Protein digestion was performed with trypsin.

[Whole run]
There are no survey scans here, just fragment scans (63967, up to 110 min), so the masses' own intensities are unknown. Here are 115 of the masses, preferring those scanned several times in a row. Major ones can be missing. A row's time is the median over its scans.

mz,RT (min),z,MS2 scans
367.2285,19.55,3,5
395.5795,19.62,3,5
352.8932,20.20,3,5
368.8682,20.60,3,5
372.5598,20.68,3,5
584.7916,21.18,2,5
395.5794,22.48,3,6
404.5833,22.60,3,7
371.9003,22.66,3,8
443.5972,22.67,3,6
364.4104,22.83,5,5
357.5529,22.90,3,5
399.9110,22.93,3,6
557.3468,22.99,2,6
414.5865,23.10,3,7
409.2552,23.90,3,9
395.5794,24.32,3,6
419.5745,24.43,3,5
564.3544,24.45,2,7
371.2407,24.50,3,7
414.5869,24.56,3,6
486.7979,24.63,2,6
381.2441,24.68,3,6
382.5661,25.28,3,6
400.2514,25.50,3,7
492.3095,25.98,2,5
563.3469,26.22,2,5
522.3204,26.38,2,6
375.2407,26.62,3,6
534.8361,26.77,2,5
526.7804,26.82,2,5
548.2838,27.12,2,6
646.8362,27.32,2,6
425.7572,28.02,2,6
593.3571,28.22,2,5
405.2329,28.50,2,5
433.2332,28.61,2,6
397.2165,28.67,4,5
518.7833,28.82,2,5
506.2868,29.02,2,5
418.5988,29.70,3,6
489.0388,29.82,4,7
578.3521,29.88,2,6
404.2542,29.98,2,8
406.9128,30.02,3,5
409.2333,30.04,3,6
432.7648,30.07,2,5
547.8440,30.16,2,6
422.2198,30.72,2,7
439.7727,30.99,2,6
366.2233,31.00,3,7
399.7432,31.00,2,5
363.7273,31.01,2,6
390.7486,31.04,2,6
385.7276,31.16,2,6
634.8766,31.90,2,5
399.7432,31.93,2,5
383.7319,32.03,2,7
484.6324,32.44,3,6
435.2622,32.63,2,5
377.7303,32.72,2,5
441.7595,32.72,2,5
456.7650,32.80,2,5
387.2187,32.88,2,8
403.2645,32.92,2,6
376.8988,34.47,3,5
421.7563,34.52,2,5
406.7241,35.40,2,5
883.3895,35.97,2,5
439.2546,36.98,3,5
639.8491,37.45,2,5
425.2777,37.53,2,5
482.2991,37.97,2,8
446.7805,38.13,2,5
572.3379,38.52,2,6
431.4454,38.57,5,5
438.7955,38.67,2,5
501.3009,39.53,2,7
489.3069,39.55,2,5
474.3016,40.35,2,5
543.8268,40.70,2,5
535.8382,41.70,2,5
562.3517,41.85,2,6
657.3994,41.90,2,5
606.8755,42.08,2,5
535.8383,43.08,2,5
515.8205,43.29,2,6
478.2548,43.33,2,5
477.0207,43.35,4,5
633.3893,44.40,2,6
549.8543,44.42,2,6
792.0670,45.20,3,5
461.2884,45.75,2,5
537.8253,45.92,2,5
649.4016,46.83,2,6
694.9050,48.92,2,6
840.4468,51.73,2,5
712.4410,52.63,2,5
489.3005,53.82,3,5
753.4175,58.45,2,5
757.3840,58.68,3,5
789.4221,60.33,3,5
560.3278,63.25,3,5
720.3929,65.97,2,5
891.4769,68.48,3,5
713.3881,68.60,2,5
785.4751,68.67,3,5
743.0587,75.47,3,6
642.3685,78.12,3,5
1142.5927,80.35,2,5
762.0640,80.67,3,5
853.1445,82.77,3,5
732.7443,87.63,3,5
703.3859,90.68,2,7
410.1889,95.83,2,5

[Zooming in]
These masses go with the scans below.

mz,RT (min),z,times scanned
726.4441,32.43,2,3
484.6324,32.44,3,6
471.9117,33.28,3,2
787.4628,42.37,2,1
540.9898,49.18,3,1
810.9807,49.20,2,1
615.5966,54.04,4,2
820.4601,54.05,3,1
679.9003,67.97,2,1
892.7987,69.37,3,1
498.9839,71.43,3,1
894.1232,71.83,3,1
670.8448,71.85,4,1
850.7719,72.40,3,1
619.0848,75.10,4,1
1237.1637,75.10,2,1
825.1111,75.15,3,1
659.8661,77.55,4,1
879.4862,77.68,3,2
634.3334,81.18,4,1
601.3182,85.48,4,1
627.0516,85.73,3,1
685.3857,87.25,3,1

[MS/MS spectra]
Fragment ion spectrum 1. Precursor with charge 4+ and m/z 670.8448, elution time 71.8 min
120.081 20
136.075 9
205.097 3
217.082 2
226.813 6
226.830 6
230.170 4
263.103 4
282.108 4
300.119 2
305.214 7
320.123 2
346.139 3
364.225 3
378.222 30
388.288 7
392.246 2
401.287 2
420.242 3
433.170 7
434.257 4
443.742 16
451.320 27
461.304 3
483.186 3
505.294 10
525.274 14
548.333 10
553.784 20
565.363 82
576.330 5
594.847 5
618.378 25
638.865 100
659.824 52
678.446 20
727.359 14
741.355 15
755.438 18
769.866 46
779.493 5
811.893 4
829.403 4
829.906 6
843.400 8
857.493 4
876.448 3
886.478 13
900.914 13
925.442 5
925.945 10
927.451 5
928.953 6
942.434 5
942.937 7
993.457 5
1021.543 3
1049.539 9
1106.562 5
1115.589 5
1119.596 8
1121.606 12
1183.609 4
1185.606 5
Fragment matches: 451.32 y1 +K(+304.21) | 565.36 y2 +N | 678.45 y3 +I | 779.49 y4 +T | 434.26 b1 +(+304.21)-E | 505.29 b2 +A | 618.38 b3 +I | 755.44 b4 +H | 378.22 b4²⁺ | 886.48 b5 +M | 443.74 b5²⁺ | 1049.54 b6 +Y | 525.27 b6²⁺ | 1106.56 b7 +G | 553.78 b7²⁺ | 659.82 b9²⁺ +PD | 741.36 b10²⁺ +Y | 769.87 b11²⁺ +G | 843.40 b12²⁺ +F | 900.91 b13²⁺ +D | 548.33 y2-NH3 | 1185.61 b8-H2O | 942.43 b14-H2O²⁺ | 1021.54 a6 | 205.10 int(GF) | 217.08 int(DT) | 263.10 int(FD) | 320.12 int(GFD) | 433.17 int(YGPD) | 483.19 int(DYGF) | 120.08 imm. F | 136.08 imm. Y | 305.21 intact tag | 942.94 b14-H2O²⁺ M+1
Best match: (+304.21)-EAIHMYGPDYGFDTTINK(+304.21)
Reliability: firm, 99%

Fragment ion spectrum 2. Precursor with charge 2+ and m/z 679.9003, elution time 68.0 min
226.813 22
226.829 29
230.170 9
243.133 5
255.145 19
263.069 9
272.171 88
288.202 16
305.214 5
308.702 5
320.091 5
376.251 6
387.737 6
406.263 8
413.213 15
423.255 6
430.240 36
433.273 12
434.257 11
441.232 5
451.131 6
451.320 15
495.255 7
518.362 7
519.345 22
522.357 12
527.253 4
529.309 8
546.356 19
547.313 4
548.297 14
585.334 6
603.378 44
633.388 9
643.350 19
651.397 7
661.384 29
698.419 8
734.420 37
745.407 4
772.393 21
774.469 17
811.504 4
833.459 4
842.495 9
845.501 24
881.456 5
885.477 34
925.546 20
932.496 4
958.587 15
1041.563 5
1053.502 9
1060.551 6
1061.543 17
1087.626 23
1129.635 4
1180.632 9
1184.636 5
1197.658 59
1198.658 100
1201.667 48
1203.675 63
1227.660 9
Fragment matches: 272.17 y2 +PR | 585.33 y5 +ALE | 698.42 y6 +L | 811.50 y7 +I | 925.55 y8 +N | 434.26 b1 +(+304.21)-E | 548.30 b2 +N | 661.38 b3 +I | 774.47 b4 +L | 845.50 b5 +A | 958.59 b6 +L | 1087.63 b7 +E | 255.15 y2-NH3 | 633.39 a3 | 305.21 intact tag
Best match: (+304.21)-ENILALEPR
Reliability: firm, 99%
Probable second peptide in the scan: (+304.21)-AGLGMM(+15.99)DGVLENVPSAR/3 at m/z 679.69, with 430.24 y4 | 433.27 b2 | 529.31 y5 | 546.36 b3 | 603.38 b4 | 643.35 y6 | 734.42 b5 | 772.39 y7 | 881.46 b6 | 885.48 y8 | 1041.56 y10 | 1053.50 b8

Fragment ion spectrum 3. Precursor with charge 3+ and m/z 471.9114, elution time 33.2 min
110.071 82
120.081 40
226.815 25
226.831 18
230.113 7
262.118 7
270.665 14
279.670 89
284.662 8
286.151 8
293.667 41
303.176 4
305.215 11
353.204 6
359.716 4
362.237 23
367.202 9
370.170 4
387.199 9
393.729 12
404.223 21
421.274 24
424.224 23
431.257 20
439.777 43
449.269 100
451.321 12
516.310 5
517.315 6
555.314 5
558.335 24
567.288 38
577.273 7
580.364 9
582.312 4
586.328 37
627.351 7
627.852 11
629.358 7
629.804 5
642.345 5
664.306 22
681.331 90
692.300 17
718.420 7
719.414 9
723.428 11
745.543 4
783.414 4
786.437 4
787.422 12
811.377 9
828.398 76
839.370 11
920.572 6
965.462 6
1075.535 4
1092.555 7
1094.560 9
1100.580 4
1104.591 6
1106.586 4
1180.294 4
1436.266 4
Fragment matches: 303.18 y2 +QR | 404.22 y3 +T | 567.29 y4 +Y | 681.33 y5 +N | 828.40 y6 +F | 965.46 y7 +H | 362.24 b1 +(+304.21)-G | 449.27 b2 +S | 586.33 b3 +H | 293.67 b3²⁺ | 367.20 b4²⁺ +F | 424.22 b5²⁺ +N | 286.15 y2-NH3 | 387.20 y3-NH3 | 664.31 y5-NH3 | 811.38 y6-NH3 | 431.26 b2-H2O | 284.66 b3-H2O²⁺ | 421.27 a2 | 558.34 a3 | 230.11 int(TQ) | 262.12 int(FN) | 110.07 imm. H | 120.08 imm. F | 305.22 intact tag
Best match: (+304.21)-GSHFNYTQR
Reliability: firm, 99%

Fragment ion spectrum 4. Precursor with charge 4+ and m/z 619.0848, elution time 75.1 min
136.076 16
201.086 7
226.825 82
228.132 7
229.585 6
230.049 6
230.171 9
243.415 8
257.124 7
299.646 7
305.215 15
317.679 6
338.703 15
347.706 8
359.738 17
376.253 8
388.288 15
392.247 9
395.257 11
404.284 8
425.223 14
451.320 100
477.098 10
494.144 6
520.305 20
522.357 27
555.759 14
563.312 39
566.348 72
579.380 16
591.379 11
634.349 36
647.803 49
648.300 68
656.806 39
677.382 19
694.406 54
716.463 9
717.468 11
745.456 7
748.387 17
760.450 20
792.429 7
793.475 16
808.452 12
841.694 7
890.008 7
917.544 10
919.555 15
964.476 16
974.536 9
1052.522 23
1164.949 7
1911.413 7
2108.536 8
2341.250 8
Fragment matches: 451.32 y1 +K(+304.21) | 566.35 y2 +D | 694.41 y3 +Q | 347.71 y3²⁺ | 793.48 y4 +V | 392.25 b1 +(+304.21)-S | 563.31 b3 +GN | 634.35 b4 +A | 748.39 b5 +N | 677.38 y3-NH3 | 338.70 y3-H2O²⁺ | 257.12 int(NAA) | 136.08 imm. Y | 305.22 intact tag
Best match: (+304.21)-SGNANTDYNAAIALVQDK(+304.21)
Reliability: firm, 99%

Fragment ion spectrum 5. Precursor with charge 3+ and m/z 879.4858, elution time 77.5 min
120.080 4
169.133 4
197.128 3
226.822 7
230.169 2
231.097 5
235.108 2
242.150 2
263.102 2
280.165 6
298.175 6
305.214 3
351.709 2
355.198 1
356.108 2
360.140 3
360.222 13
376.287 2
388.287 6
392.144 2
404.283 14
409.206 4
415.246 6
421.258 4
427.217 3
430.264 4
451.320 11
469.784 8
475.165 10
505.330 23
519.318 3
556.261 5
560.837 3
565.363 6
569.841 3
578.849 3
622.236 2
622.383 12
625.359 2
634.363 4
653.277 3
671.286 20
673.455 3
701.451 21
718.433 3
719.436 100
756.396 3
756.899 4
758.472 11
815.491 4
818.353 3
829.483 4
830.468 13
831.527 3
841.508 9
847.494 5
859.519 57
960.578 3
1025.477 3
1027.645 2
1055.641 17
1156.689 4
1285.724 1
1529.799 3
Fragment matches: 451.32 y1 +K(+304.21) | 565.36 y2 +N | 622.38 y3 +G | 719.44 y4 +P | 360.22 y4²⁺ | 847.49 y5 +Q | 960.58 y6 +L | 404.28 b1 +(+304.21)-V | 505.33 b2 +T | 701.45 b4 +PV | 758.47 b5 +G | 859.52 b6 +T | 1055.64 b8 +PV | 1156.69 b9 +T | 1285.72 b10 +E | 1529.80 b12 +ED | 351.71 y4-NH3²⁺ | 830.47 y5-NH3 | 841.51 b6-H2O | 376.29 a1 | 673.46 a4 | 831.53 a6 | 1027.65 a8 | 169.13 int(PV-CO) | 197.13 int(PV) | 231.10 int(TE) | 235.11 int(DF-CO) | 242.15 int(LQ) | 263.10 int(DF) | 280.17 int(TPV-H2O) | 298.18 int(TPV) | 355.20 int(TPVG) | 360.14 int(TEE) | 392.14 int(EDF) | 427.22 int(PVTE) | 475.17 int(TEED) | 556.26 int(PVTEE) | 671.29 int(PVTEED) | 120.08 imm. F | 305.21 intact tag
Best match: (+304.21)-VTPVGTPVTEEDFLQPGNK(+304.21)
Reliability: firm, 99%

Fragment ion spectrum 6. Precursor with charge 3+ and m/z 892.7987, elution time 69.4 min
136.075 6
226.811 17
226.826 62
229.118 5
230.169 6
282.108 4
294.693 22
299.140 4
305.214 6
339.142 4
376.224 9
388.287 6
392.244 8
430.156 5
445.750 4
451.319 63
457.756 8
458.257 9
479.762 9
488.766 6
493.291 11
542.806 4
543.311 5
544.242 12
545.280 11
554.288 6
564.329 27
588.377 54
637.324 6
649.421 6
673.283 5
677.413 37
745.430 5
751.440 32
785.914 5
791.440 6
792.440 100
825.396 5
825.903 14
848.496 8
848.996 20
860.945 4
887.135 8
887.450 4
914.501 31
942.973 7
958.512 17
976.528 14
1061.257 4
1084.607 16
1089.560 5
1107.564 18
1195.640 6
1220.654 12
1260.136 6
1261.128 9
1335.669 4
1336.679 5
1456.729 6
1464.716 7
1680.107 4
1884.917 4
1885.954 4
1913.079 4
Fragment matches: 451.32 y1 +K(+304.21) | 588.38 y2 +H | 294.69 y2²⁺ | 751.44 y3 +Y | 376.22 y3²⁺ | 914.50 y4 +Y | 457.76 y4²⁺ | 1084.61 y6 +GI | 542.81 y6²⁺ | 1456.73 y9 +DEQ | 942.97 y13²⁺ | 392.24 b1 +(+304.21)-S | 493.29 b2 +T | 564.33 b3 +A | 677.41 b4 +I | 792.44 b5 +D | 976.53 b7 +PS | 1107.56 b8 +M | 1220.65 b9 +I | 1335.67 b10 +D | 1464.72 b11 +E | 1195.64 y7-NH3 | 958.51 b7-H2O | 1089.56 b8-H2O | 649.42 a4 | 229.12 int(ID) | 430.16 int(DEQG) | 544.24 int(PSMID) | 673.28 int(PSMIDE) | 136.08 imm. Y | 305.21 intact tag | 458.26 y4²⁺ M+1 | 543.31 y6²⁺ M+1 | 1336.68 b10 M+1
Best match: (+304.21)-STAIDPSMIDEQGIYYHK(+304.21)
Reliability: firm, 99%

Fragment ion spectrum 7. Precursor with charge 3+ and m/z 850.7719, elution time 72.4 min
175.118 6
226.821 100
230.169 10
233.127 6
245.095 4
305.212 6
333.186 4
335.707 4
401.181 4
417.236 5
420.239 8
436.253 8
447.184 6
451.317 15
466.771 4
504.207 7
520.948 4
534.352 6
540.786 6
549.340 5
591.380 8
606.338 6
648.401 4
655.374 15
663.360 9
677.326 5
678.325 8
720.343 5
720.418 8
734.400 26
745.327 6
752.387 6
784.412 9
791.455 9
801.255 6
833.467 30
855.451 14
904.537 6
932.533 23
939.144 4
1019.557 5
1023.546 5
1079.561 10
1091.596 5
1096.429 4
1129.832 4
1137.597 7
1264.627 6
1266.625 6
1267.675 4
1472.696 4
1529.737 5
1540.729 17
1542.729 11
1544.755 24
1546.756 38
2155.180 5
Fragment matches: 451.32 y1 +K(+304.21) | 655.37 y3 +GM(+15.99) | 784.41 y4 +E | 855.45 y5 +A | 420.24 b1 +(+304.21)-D | 606.34 b3 +SV | 663.36 b4 +G | 734.40 b5 +A | 833.47 b6 +V | 932.53 b7 +V | 1079.56 b8 +M(+15.99) | 534.35 y2-CH4SO | 591.38 y3-CH4SO | 720.42 y4-CH4SO | 791.46 y5-CH4SO | 1019.56 y7-CH4SO | 904.54 a7 | 401.18 int(VM(+15.99)GP) | 447.18 int(PYAD) | 305.21 intact tag
Best match: (+304.21)-DSVGAVVM(+15.99)GPYADLAEGM(+15.99)K(+304.21)
Reliability: firm, 99%

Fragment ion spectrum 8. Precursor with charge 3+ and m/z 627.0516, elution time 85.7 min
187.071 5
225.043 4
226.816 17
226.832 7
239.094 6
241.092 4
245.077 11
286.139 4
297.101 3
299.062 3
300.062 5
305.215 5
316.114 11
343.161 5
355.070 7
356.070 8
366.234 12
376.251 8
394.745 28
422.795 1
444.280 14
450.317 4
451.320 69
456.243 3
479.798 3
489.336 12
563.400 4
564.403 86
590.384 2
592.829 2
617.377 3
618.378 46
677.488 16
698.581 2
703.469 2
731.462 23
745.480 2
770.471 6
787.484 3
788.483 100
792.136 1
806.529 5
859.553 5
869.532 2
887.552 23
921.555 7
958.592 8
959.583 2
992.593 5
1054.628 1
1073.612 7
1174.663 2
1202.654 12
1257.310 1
Fragment matches: 451.32 y1 +K(+304.21) | 564.40 y2 +L | 677.49 y3 +I | 806.53 y4 +E | 921.56 y5 +D | 992.59 y6 +A | 376.25 b1 +(+304.21)-A | 489.34 b2 +I | 618.38 b3 +E | 731.46 b4 +L | 788.48 b5 +G | 887.55 b6 +V | 958.59 b7 +A | 1073.61 b8 +D | 1202.65 b9 +E | 770.47 b5-H2O | 869.53 b6-H2O | 590.38 a3 | 703.47 a4 | 859.55 a6 | 1174.66 a9 | 187.07 int(AD) | 245.08 int(DE) | 286.14 int(VAD) | 316.11 int(ADE) | 343.16 int(GVAD) | 305.22 intact tag
Best match: (+304.21)-AIELGVADEILK(+304.21)
Reliability: firm, 99%

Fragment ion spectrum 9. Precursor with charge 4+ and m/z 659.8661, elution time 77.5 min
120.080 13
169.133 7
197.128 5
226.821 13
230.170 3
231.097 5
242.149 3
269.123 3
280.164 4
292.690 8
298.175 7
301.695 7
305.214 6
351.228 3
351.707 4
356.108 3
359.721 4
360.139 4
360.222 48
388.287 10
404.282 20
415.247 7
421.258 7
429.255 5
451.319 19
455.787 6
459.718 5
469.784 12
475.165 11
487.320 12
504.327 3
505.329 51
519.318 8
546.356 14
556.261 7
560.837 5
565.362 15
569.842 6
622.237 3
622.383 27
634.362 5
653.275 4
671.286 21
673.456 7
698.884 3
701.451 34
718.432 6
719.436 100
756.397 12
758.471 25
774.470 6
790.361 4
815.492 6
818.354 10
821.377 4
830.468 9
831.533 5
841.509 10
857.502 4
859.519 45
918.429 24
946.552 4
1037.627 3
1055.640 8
The same neutral mass as scan 5, in a different charge state and at about the same time. The peaks in common include that scan's b5, b6, b8, y1, y2, y3, y4 and y4²⁺.
Fragment matches: 451.32 y1 +K(+304.21) | 565.36 y2 +N | 622.38 y3 +G | 719.44 y4 +P | 360.22 y4²⁺ | 404.28 b1 +(+304.21)-V | 505.33 b2 +T | 701.45 b4 +PV | 758.47 b5 +G | 859.52 b6 +T | 1055.64 b8 +PV | 351.71 y4-NH3²⁺ | 830.47 y5-NH3 | 487.32 b2-H2O | 841.51 b6-H2O | 1037.63 b8-H2O | 673.46 a4 | 169.13 int(PV-CO) | 197.13 int(PV) | 231.10 int(TE) | 242.15 int(LQ) | 269.12 int(PGN) | 280.16 int(TPV-H2O) | 298.18 int(TPV) | 360.14 int(TEE) | 475.17 int(TEED) | 556.26 int(PVTEE) | 671.29 int(PVTEED) | 120.08 imm. F | 305.21 intact tag
Best match: (+304.21)-VTPVGTPVTEEDFLQPGNK(+304.21)
Reliability: firm, 99%
Probable second peptide in the scan: (+304.21)-GLAIDTALPSGEEFPR/3 at m/z 659.69, with 546.36 b3 | 774.47 b5 | 821.38 y7 | 918.43 y8 | 946.55 b7

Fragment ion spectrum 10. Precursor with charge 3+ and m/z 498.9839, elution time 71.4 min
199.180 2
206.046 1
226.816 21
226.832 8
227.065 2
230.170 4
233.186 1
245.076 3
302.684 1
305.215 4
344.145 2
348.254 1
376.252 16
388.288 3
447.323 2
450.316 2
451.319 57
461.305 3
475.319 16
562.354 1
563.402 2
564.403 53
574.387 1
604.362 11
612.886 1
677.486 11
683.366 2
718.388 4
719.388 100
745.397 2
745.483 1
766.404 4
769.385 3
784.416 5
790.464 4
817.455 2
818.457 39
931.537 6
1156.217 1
Fragment matches: 451.32 y1 +K(+304.21) | 564.40 y2 +L | 677.49 y3 +I | 376.25 b1 +(+304.21)-A | 475.32 b2 +V | 604.36 b3 +Q(+0.98) | 719.39 b4 +D | 818.46 b5 +V | 931.54 b6 +I | 348.25 a1 | 447.32 a2 | 790.46 a5 | 245.08 int(Q(+0.98)D) | 344.15 int(VQ(+0.98)D) | 305.22 intact tag
Best match: (+304.21)-AVQ(+0.98)DVILK(+304.21)
Reliability: firm, 99%

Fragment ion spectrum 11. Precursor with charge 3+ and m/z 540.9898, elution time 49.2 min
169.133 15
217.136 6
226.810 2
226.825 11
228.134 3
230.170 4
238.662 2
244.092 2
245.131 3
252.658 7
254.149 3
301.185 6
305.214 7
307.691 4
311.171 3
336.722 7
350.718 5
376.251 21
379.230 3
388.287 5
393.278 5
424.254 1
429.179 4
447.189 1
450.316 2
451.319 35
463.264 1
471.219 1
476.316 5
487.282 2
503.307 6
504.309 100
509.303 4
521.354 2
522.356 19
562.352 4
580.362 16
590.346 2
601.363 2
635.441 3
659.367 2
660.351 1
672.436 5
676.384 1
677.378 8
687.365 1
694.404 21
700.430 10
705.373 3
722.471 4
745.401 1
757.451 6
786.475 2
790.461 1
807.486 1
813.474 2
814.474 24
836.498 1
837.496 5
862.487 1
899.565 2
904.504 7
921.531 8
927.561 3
Fragment matches: 451.32 y1 +K(+304.21) | 580.36 y2 +E | 694.40 y3 +N | 807.49 y4 +L | 921.53 y6 +GG | 376.25 b1 +(+304.21)-A | 504.31 b2 +Q | 601.36 b3 +P | 700.43 b4 +V | 757.45 b5 +G | 814.47 b6 +G | 927.56 b7 +L | 562.35 y2-H2O | 677.38 y3-NH3 | 790.46 y4-NH3 | 904.50 y6-NH3 | 487.28 b2-NH3 | 476.32 a2 | 672.44 a4 | 786.48 a6 | 899.57 a7 | 228.13 int(LN) | 244.09 int(NE) | 254.15 int(PVG) | 311.17 int(PVGG) | 424.25 int(PVGGL) | 305.21 intact tag
Best match: (+304.21)-AQPVGGLNEK(+304.21)
Reliability: firm, 99%

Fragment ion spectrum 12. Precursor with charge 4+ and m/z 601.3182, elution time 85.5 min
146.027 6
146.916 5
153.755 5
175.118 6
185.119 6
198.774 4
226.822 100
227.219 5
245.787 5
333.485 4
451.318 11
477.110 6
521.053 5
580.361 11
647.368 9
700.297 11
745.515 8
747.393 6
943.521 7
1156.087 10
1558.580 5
Fragment matches: -
Best match: no confident match

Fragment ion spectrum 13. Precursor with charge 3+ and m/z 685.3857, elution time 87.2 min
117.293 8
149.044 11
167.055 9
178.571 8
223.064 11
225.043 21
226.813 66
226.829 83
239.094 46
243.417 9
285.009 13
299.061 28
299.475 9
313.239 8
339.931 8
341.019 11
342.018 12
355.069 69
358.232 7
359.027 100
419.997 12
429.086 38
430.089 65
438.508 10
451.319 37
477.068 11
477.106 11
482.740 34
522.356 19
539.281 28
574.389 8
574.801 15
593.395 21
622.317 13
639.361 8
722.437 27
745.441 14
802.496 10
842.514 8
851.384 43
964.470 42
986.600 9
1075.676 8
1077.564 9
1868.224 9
Fragment matches: 451.32 y1 +K(+304.21) | 522.36 y2 +A | 593.40 y3 +A | 722.44 y4 +E | 622.32 b3 +(+304.21)-EGM | 851.38 b5 +NN(+0.98) | 964.47 b6 +I | 1077.56 b7 +I
Best match: (+304.21)-EGMNN(+0.98)IIAAIEAAK(+304.21)
Reliability: tentative, 60%
Alternative assignments: (+304.21)-EGMN(+0.98)NIIAAIEAAK(+304.21), tentative, 40%

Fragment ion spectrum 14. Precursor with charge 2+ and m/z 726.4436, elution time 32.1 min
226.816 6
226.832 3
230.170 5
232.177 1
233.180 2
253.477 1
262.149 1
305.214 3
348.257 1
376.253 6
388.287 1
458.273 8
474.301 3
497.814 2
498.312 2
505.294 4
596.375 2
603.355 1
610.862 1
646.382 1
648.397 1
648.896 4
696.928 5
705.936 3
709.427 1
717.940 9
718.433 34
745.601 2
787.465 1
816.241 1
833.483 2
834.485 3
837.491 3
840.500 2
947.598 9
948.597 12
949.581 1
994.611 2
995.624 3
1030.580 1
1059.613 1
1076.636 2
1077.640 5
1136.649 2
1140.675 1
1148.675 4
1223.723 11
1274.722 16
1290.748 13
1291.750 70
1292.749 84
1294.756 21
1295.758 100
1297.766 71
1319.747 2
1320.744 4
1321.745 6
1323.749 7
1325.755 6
Fragment matches: 262.15 y2 +SR | 458.27 y4 +PV | 947.60 y6 +GK(+304.21) | 474.30 y6²⁺ | 1076.64 y7 +E | 376.25 b1 +(+304.21)-A | 505.29 b2 +E | 994.61 b4 +GK(+304.21) | 497.81 b4²⁺ | 1059.61 y7-NH3 | 348.26 a1 | 717.94 precursor-NH3²⁺ | 305.21 intact tag
Best match: (+304.21)-AEGK(+304.21)PVSR
Reliability: good, 90%

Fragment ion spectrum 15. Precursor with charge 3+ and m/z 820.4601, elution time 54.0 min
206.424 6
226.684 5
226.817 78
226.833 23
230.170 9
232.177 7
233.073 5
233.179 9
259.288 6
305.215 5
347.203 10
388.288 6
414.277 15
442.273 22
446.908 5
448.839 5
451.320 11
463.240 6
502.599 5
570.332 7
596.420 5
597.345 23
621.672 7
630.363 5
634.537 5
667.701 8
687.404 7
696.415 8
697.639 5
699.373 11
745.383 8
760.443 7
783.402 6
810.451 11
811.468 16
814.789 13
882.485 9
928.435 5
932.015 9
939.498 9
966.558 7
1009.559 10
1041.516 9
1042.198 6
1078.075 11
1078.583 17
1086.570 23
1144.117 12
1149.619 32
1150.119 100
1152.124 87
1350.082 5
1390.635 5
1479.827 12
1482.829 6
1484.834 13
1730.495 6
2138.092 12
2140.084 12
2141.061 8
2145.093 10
Fragment matches: 347.20 y3 +ATR | 597.35 y5 +HL | 696.42 y6 +V | 810.45 y7 +N | 939.50 y8 +E | 1086.57 y9 +F | 1009.56 y14²⁺ | 442.27 b1 +(+304.21)-H | 570.33 b2 +Q | 699.37 b3 +E | 687.40 b6²⁺ +ELK(+304.21) | 882.49 b9²⁺ +FEN | 932.02 b10²⁺ +V | 414.28 a1 | 814.79 precursor-NH3³⁺ | 305.22 intact tag
Best match: (+304.21)-HQEELK(+304.21)FENVHLATR
Reliability: firm, 99%

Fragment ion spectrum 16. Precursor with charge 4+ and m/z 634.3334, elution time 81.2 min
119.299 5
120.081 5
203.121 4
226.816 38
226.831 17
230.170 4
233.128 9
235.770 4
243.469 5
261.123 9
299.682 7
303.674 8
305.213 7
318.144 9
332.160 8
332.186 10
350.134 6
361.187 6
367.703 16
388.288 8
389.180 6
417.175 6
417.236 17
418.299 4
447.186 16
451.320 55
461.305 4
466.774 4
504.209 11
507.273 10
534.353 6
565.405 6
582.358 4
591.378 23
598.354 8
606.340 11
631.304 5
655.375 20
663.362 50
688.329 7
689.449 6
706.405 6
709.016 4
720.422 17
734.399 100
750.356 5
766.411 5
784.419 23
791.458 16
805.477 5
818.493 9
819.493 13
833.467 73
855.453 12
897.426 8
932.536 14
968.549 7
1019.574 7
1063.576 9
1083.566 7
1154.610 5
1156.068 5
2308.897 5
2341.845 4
Against scan 7, this peptide measures about 15.99 Da lighter. Recurring here: scan 7's b4, b5, b6, b7, y1, y3, y4 and y5. Shifted by that mass: that scan's b8 to 1063.58.
Fragment matches: 451.32 y1 +K(+304.21) | 598.35 y2 +M(+15.99) | 299.68 y2²⁺ | 655.38 y3 +G | 784.42 y4 +E | 855.45 y5 +A | 1083.57 y7 +DL | 1154.61 y8 +A | 507.27 b2 +(+304.21)-DS | 606.34 b3 +V | 663.36 b4 +G | 734.40 b5 +A | 833.47 b6 +V | 932.54 b7 +V | 1063.58 b8 +M | 534.35 y2-CH4SO | 591.38 y3-CH4SO | 720.42 y4-CH4SO | 766.41 y4-H2O | 791.46 y5-CH4SO | 1019.57 y7-CH4SO | 706.41 a5 | 805.48 a6 | 233.13 int(PY-CO) | 261.12 int(PY) | 318.14 int(GPY) | 332.16 int(PYA) | 350.13 int(YAD) | 389.18 int(GPYA) | 447.19 int(PYAD) | 631.30 int(PYADLA) | 305.21 intact tag
Best match: (+304.21)-DSVGAVVMGPYADLAEGM(+15.99)K(+304.21)
Reliability: firm, 99%

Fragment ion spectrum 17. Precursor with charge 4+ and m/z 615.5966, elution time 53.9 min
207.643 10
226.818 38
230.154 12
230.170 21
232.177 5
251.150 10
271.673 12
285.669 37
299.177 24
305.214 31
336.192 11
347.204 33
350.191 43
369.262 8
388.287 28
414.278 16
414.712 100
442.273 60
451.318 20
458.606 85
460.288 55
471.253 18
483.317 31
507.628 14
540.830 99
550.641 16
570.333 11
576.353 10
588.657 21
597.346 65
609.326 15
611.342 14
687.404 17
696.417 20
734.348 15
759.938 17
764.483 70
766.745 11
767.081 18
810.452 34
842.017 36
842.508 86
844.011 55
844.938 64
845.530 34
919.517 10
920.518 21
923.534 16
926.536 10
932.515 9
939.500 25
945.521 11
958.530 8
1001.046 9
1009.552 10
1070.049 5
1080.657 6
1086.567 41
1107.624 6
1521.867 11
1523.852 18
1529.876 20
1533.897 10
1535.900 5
Same neutral mass as scan 15, in a different charge state and at about the same time. Recurring here: that scan's b6²⁺, y3, y5, y6, y7, y8, y9 and y14²⁺.
Fragment matches: 347.20 y3 +ATR | 460.29 y4 +L | 597.35 y5 +H | 299.18 y5²⁺ | 696.42 y6 +V | 810.45 y7 +N | 939.50 y8 +E | 1086.57 y9 +F | 759.94 y10²⁺ +K(+304.21) | 945.52 y13²⁺ +EEL | 1009.55 y14²⁺ +Q | 442.27 b1 +(+304.21)-H | 570.33 b2 +Q | 285.67 b2²⁺ | 350.19 b3²⁺ +E | 414.71 b4²⁺ +E | 471.25 b5²⁺ +L | 687.40 b6²⁺ +K(+304.21) | 458.61 b6³⁺ | 507.63 b7³⁺ +F | 550.64 b8³⁺ +E | 588.66 b9³⁺ +N | 1001.05 y14-NH3²⁺ | 414.28 a1 | 611.34 precursor-NH3⁴⁺ | 251.15 int(HL) | 305.21 intact tag
Best match: (+304.21)-HQEELK(+304.21)FENVHLATR
Reliability: firm, 99%

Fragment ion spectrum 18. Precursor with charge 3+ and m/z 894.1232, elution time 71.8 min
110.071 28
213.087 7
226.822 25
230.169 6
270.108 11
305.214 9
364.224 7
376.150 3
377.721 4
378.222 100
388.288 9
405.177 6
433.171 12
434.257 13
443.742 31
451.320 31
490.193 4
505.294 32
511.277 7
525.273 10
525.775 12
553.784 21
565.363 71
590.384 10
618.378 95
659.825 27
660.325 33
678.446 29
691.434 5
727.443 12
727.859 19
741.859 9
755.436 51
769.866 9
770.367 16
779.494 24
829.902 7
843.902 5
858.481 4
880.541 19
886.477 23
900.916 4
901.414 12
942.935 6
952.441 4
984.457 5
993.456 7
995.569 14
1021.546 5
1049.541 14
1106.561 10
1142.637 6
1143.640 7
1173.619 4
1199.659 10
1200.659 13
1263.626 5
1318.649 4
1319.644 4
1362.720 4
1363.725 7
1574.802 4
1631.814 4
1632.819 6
Same neutral mass as scan 1, in a different charge state and at about the same time. Recurring here: that scan's b7²⁺, b9²⁺, b11²⁺, b13²⁺, y1, y2, y3 and y4.
Fragment matches: 451.32 y1 +K(+304.21) | 565.36 y2 +N | 678.45 y3 +I | 779.49 y4 +T | 880.54 y5 +T | 995.57 y6 +D | 1142.64 y7 +F | 1199.66 y8 +G | 1362.72 y9 +Y | 1574.80 y11 +PD | 1631.81 y12 +G | 434.26 b1 +(+304.21)-E | 505.29 b2 +A | 618.38 b3 +I | 755.44 b4 +H | 378.22 b4²⁺ | 886.48 b5 +M | 443.74 b5²⁺ | 1049.54 b6 +Y | 525.27 b6²⁺ | 1106.56 b7 +G | 553.78 b7²⁺ | 1318.65 b9 +PD | 659.83 b9²⁺ | 769.87 b11²⁺ +YG | 900.92 b13²⁺ +FD | 590.38 a3 | 727.44 a4 | 858.48 a5 | 1021.55 a6 | 213.09 int(PD) | 270.11 int(GPD) | 376.15 int(PDY) | 433.17 int(YGPD) | 110.07 imm. H | 305.21 intact tag | 525.78 b6²⁺ M+1 | 660.33 b9²⁺ M+1 | 770.37 b11²⁺ M+1 | 1143.64 y7 M+1 | 1200.66 y8 M+1 | 1319.64 b9 M+1 | 1632.82 y12 M+1
Best match: (+304.21)-EAIHMYGPDYGFDTTINK(+304.21)
Reliability: firm, 99%

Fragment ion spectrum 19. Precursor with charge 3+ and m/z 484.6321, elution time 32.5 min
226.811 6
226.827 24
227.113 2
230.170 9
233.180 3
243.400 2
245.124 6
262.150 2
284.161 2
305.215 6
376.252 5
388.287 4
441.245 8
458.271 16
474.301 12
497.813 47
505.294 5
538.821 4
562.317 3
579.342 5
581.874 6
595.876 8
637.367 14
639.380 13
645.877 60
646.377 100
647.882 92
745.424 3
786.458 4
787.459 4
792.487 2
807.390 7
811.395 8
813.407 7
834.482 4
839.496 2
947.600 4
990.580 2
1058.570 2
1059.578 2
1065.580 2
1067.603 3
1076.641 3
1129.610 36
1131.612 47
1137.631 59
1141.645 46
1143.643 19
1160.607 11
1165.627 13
The same neutral mass as scan 14, in a different charge state and at about the same time. Recurring here: scan 14's b1, b2, b4²⁺, y2, y4, y6, y6²⁺ and y7.
Fragment matches: 262.15 y2 +SR | 458.27 y4 +PV | 947.60 y6 +GK(+304.21) | 474.30 y6²⁺ | 1076.64 y7 +E | 538.82 y7²⁺ | 376.25 b1 +(+304.21)-A | 505.29 b2 +E | 562.32 b3 +G | 497.81 b4²⁺ +K(+304.21) | 595.88 b6²⁺ +PV | 639.38 b7²⁺ +S | 245.12 y2-NH3 | 441.25 y4-NH3 | 305.22 intact tag
Best match: (+304.21)-AEGK(+304.21)PVSR
Reliability: firm, 99%

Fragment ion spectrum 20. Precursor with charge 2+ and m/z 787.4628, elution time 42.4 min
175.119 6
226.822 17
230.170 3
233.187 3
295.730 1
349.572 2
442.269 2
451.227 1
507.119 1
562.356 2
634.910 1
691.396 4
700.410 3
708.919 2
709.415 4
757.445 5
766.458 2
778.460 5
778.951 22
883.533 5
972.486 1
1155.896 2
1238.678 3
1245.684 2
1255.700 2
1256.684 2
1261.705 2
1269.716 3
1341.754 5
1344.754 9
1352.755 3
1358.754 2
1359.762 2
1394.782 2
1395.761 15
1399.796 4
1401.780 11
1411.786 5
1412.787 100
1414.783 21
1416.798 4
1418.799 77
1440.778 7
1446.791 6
Fragment matches: 175.12 y1 +R | 451.23 y3 +FE | 883.53 y4 +K(+304.21) | 442.27 y4²⁺ | 562.36 b2 +(+42.01)-SK(+304.21) | 691.40 b3 +E | 1399.80 b6 +K(+304.21)FE | 700.41 b6²⁺ | 778.46 precursor-H2O²⁺ | 778.95 precursor-NH3²⁺
Best match: (+42.01)-SK(+304.21)EK(+304.21)FER
Reliability: good, 90%

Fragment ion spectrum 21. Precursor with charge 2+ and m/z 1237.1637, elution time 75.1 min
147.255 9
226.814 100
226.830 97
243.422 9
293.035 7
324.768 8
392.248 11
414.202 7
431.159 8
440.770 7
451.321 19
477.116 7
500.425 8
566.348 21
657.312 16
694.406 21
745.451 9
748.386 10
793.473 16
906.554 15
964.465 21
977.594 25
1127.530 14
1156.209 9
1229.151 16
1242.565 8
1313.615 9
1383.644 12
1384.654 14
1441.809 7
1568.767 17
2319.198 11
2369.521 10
Same neutral mass as scan 4, at another charge and at about the same time. Shared peaks include that scan's b1, b5, y1, y2, y3 and y4.
Fragment matches: 451.32 y1 +K(+304.21) | 566.35 y2 +D | 694.41 y3 +Q | 793.47 y4 +V | 906.55 y5 +L | 977.59 y6 +A | 392.25 b1 +(+304.21)-S | 748.39 b5 | 964.47 b7 +TD | 1127.53 b8 +Y | 1383.64 b11 +NAA | 1384.65 b11 M+1
Best match: (+304.21)-SGNANTDYNAAIALVQDK(+304.21)
Reliability: firm, 99%

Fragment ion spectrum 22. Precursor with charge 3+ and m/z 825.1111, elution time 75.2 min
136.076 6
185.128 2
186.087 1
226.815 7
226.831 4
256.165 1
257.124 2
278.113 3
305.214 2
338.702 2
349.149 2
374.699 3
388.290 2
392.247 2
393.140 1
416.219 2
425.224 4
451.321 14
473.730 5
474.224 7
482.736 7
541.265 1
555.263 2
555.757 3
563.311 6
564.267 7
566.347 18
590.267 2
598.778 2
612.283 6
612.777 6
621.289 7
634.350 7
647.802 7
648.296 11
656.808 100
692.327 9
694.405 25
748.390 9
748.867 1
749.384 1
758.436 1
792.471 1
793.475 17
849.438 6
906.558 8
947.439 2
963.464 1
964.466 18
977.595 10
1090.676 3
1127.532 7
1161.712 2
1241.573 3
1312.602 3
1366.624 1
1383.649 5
Same neutral mass as scan 21, at another charge and at about the same time. Recurring here: that scan's b8, b11, y1, y2, y3, y4, y5 and y6.
Fragment matches: 451.32 y1 +K(+304.21) | 566.35 y2 +D | 694.41 y3 +Q | 793.48 y4 +V | 906.56 y5 +L | 977.60 y6 +A | 1090.68 y7 +I | 1161.71 y8 +A | 392.25 b1 +(+304.21)-S | 563.31 b3 +GN | 634.35 b4 +A | 748.39 b5 +N | 849.44 b6 +T | 964.47 b7 +D | 1127.53 b8 +Y | 1241.57 b9 +N | 1312.60 b10 +A | 1383.65 b11 +A | 338.70 y3-H2O²⁺ | 947.44 b7-NH3 | 1366.62 b11-NH3 | 185.13 int(AI) | 186.09 int(NA) | 256.17 int(AAI) | 257.12 int(NAA) | 278.11 int(YN) | 349.15 int(YNA) | 393.14 int(DYN) | 136.08 imm. Y | 305.21 intact tag
Best match: (+304.21)-SGNANTDYNAAIALVQDK(+304.21)
Reliability: firm, 99%

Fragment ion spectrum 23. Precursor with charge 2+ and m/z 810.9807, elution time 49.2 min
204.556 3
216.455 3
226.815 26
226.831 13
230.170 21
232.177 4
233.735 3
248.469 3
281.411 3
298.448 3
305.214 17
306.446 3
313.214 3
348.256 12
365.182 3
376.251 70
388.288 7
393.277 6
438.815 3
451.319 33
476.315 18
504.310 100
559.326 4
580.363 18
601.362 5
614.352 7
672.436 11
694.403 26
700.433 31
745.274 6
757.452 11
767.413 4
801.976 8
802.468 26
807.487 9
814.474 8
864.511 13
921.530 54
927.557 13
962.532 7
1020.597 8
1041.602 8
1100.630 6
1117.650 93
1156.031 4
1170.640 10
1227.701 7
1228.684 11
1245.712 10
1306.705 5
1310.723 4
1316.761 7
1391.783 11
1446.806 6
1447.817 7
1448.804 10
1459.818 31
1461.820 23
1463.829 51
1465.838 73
Same neutral mass as scan 11, in a different charge state and at about the same time. Shared peaks include that scan's b5, b6, b7, y1, y2, y3, y4 and y6.
Fragment matches: 451.32 y1 +K(+304.21) | 580.36 y2 +E | 694.40 y3 +N | 807.49 y4 +L | 864.51 y5 +G | 921.53 y6 +G | 1020.60 y7 +V | 1117.65 y8 +P | 559.33 y8²⁺ | 1245.71 y9 +Q | 376.25 b1 +(+304.21)-A | 504.31 b2 +Q | 601.36 b3 +P | 700.43 b4 +V | 757.45 b5 +G | 814.47 b6 +G | 927.56 b7 +L | 1041.60 b8 +N | 1170.64 b9 +E | 1100.63 y8-NH3 | 1227.70 y9-H2O | 1228.68 y9-NH3 | 614.35 y9-H2O²⁺ | 348.26 a1 | 476.32 a2 | 672.44 a4 | 801.98 precursor-H2O²⁺ | 802.47 precursor-NH3²⁺ | 305.21 intact tag
Best match: (+304.21)-AQPVGGLNEK(+304.21)
Reliability: firm, 99%

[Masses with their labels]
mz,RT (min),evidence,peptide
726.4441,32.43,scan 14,(+304.21)-AEGK(+304.21)PVSR
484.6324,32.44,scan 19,(+304.21)-AEGK(+304.21)PVSR
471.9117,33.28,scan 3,(+304.21)-GSHFNYTQR
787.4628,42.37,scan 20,(+42.01)-SK(+304.21)EK(+304.21)FER
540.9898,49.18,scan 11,(+304.21)-AQPVGGLNEK(+304.21)
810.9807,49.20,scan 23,(+304.21)-AQPVGGLNEK(+304.21)
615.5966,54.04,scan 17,(+304.21)-HQEELK(+304.21)FENVHLATR
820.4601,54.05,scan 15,(+304.21)-HQEELK(+304.21)FENVHLATR
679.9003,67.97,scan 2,(+304.21)-ENILALEPR
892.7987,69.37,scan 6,(+304.21)-STAIDPSMIDEQGIYYHK(+304.21)
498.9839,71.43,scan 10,(+304.21)-AVQ(+0.98)DVILK(+304.21)
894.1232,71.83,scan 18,(+304.21)-EAIHMYGPDYGFDTTINK(+304.21)
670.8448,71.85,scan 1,(+304.21)-EAIHMYGPDYGFDTTINK(+304.21)
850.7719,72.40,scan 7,(+304.21)-DSVGAVVM(+15.99)GPYADLAEGM(+15.99)K(+304.21)
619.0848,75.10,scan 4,(+304.21)-SGNANTDYNAAIALVQDK(+304.21)
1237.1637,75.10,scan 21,(+304.21)-SGNANTDYNAAIALVQDK(+304.21)
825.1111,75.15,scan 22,(+304.21)-SGNANTDYNAAIALVQDK(+304.21)
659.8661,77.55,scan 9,(+304.21)-VTPVGTPVTEEDFLQPGNK(+304.21)
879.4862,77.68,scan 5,(+304.21)-VTPVGTPVTEEDFLQPGNK(+304.21)
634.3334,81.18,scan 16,(+304.21)-DSVGAVVMGPYADLAEGM(+15.99)K(+304.21)
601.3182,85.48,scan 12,unknown
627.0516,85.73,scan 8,(+304.21)-AIELGVADEILK(+304.21)
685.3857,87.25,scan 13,(+304.21)-EGMNN(+0.98)IIAAIEAAK(+304.21) (site uncertain)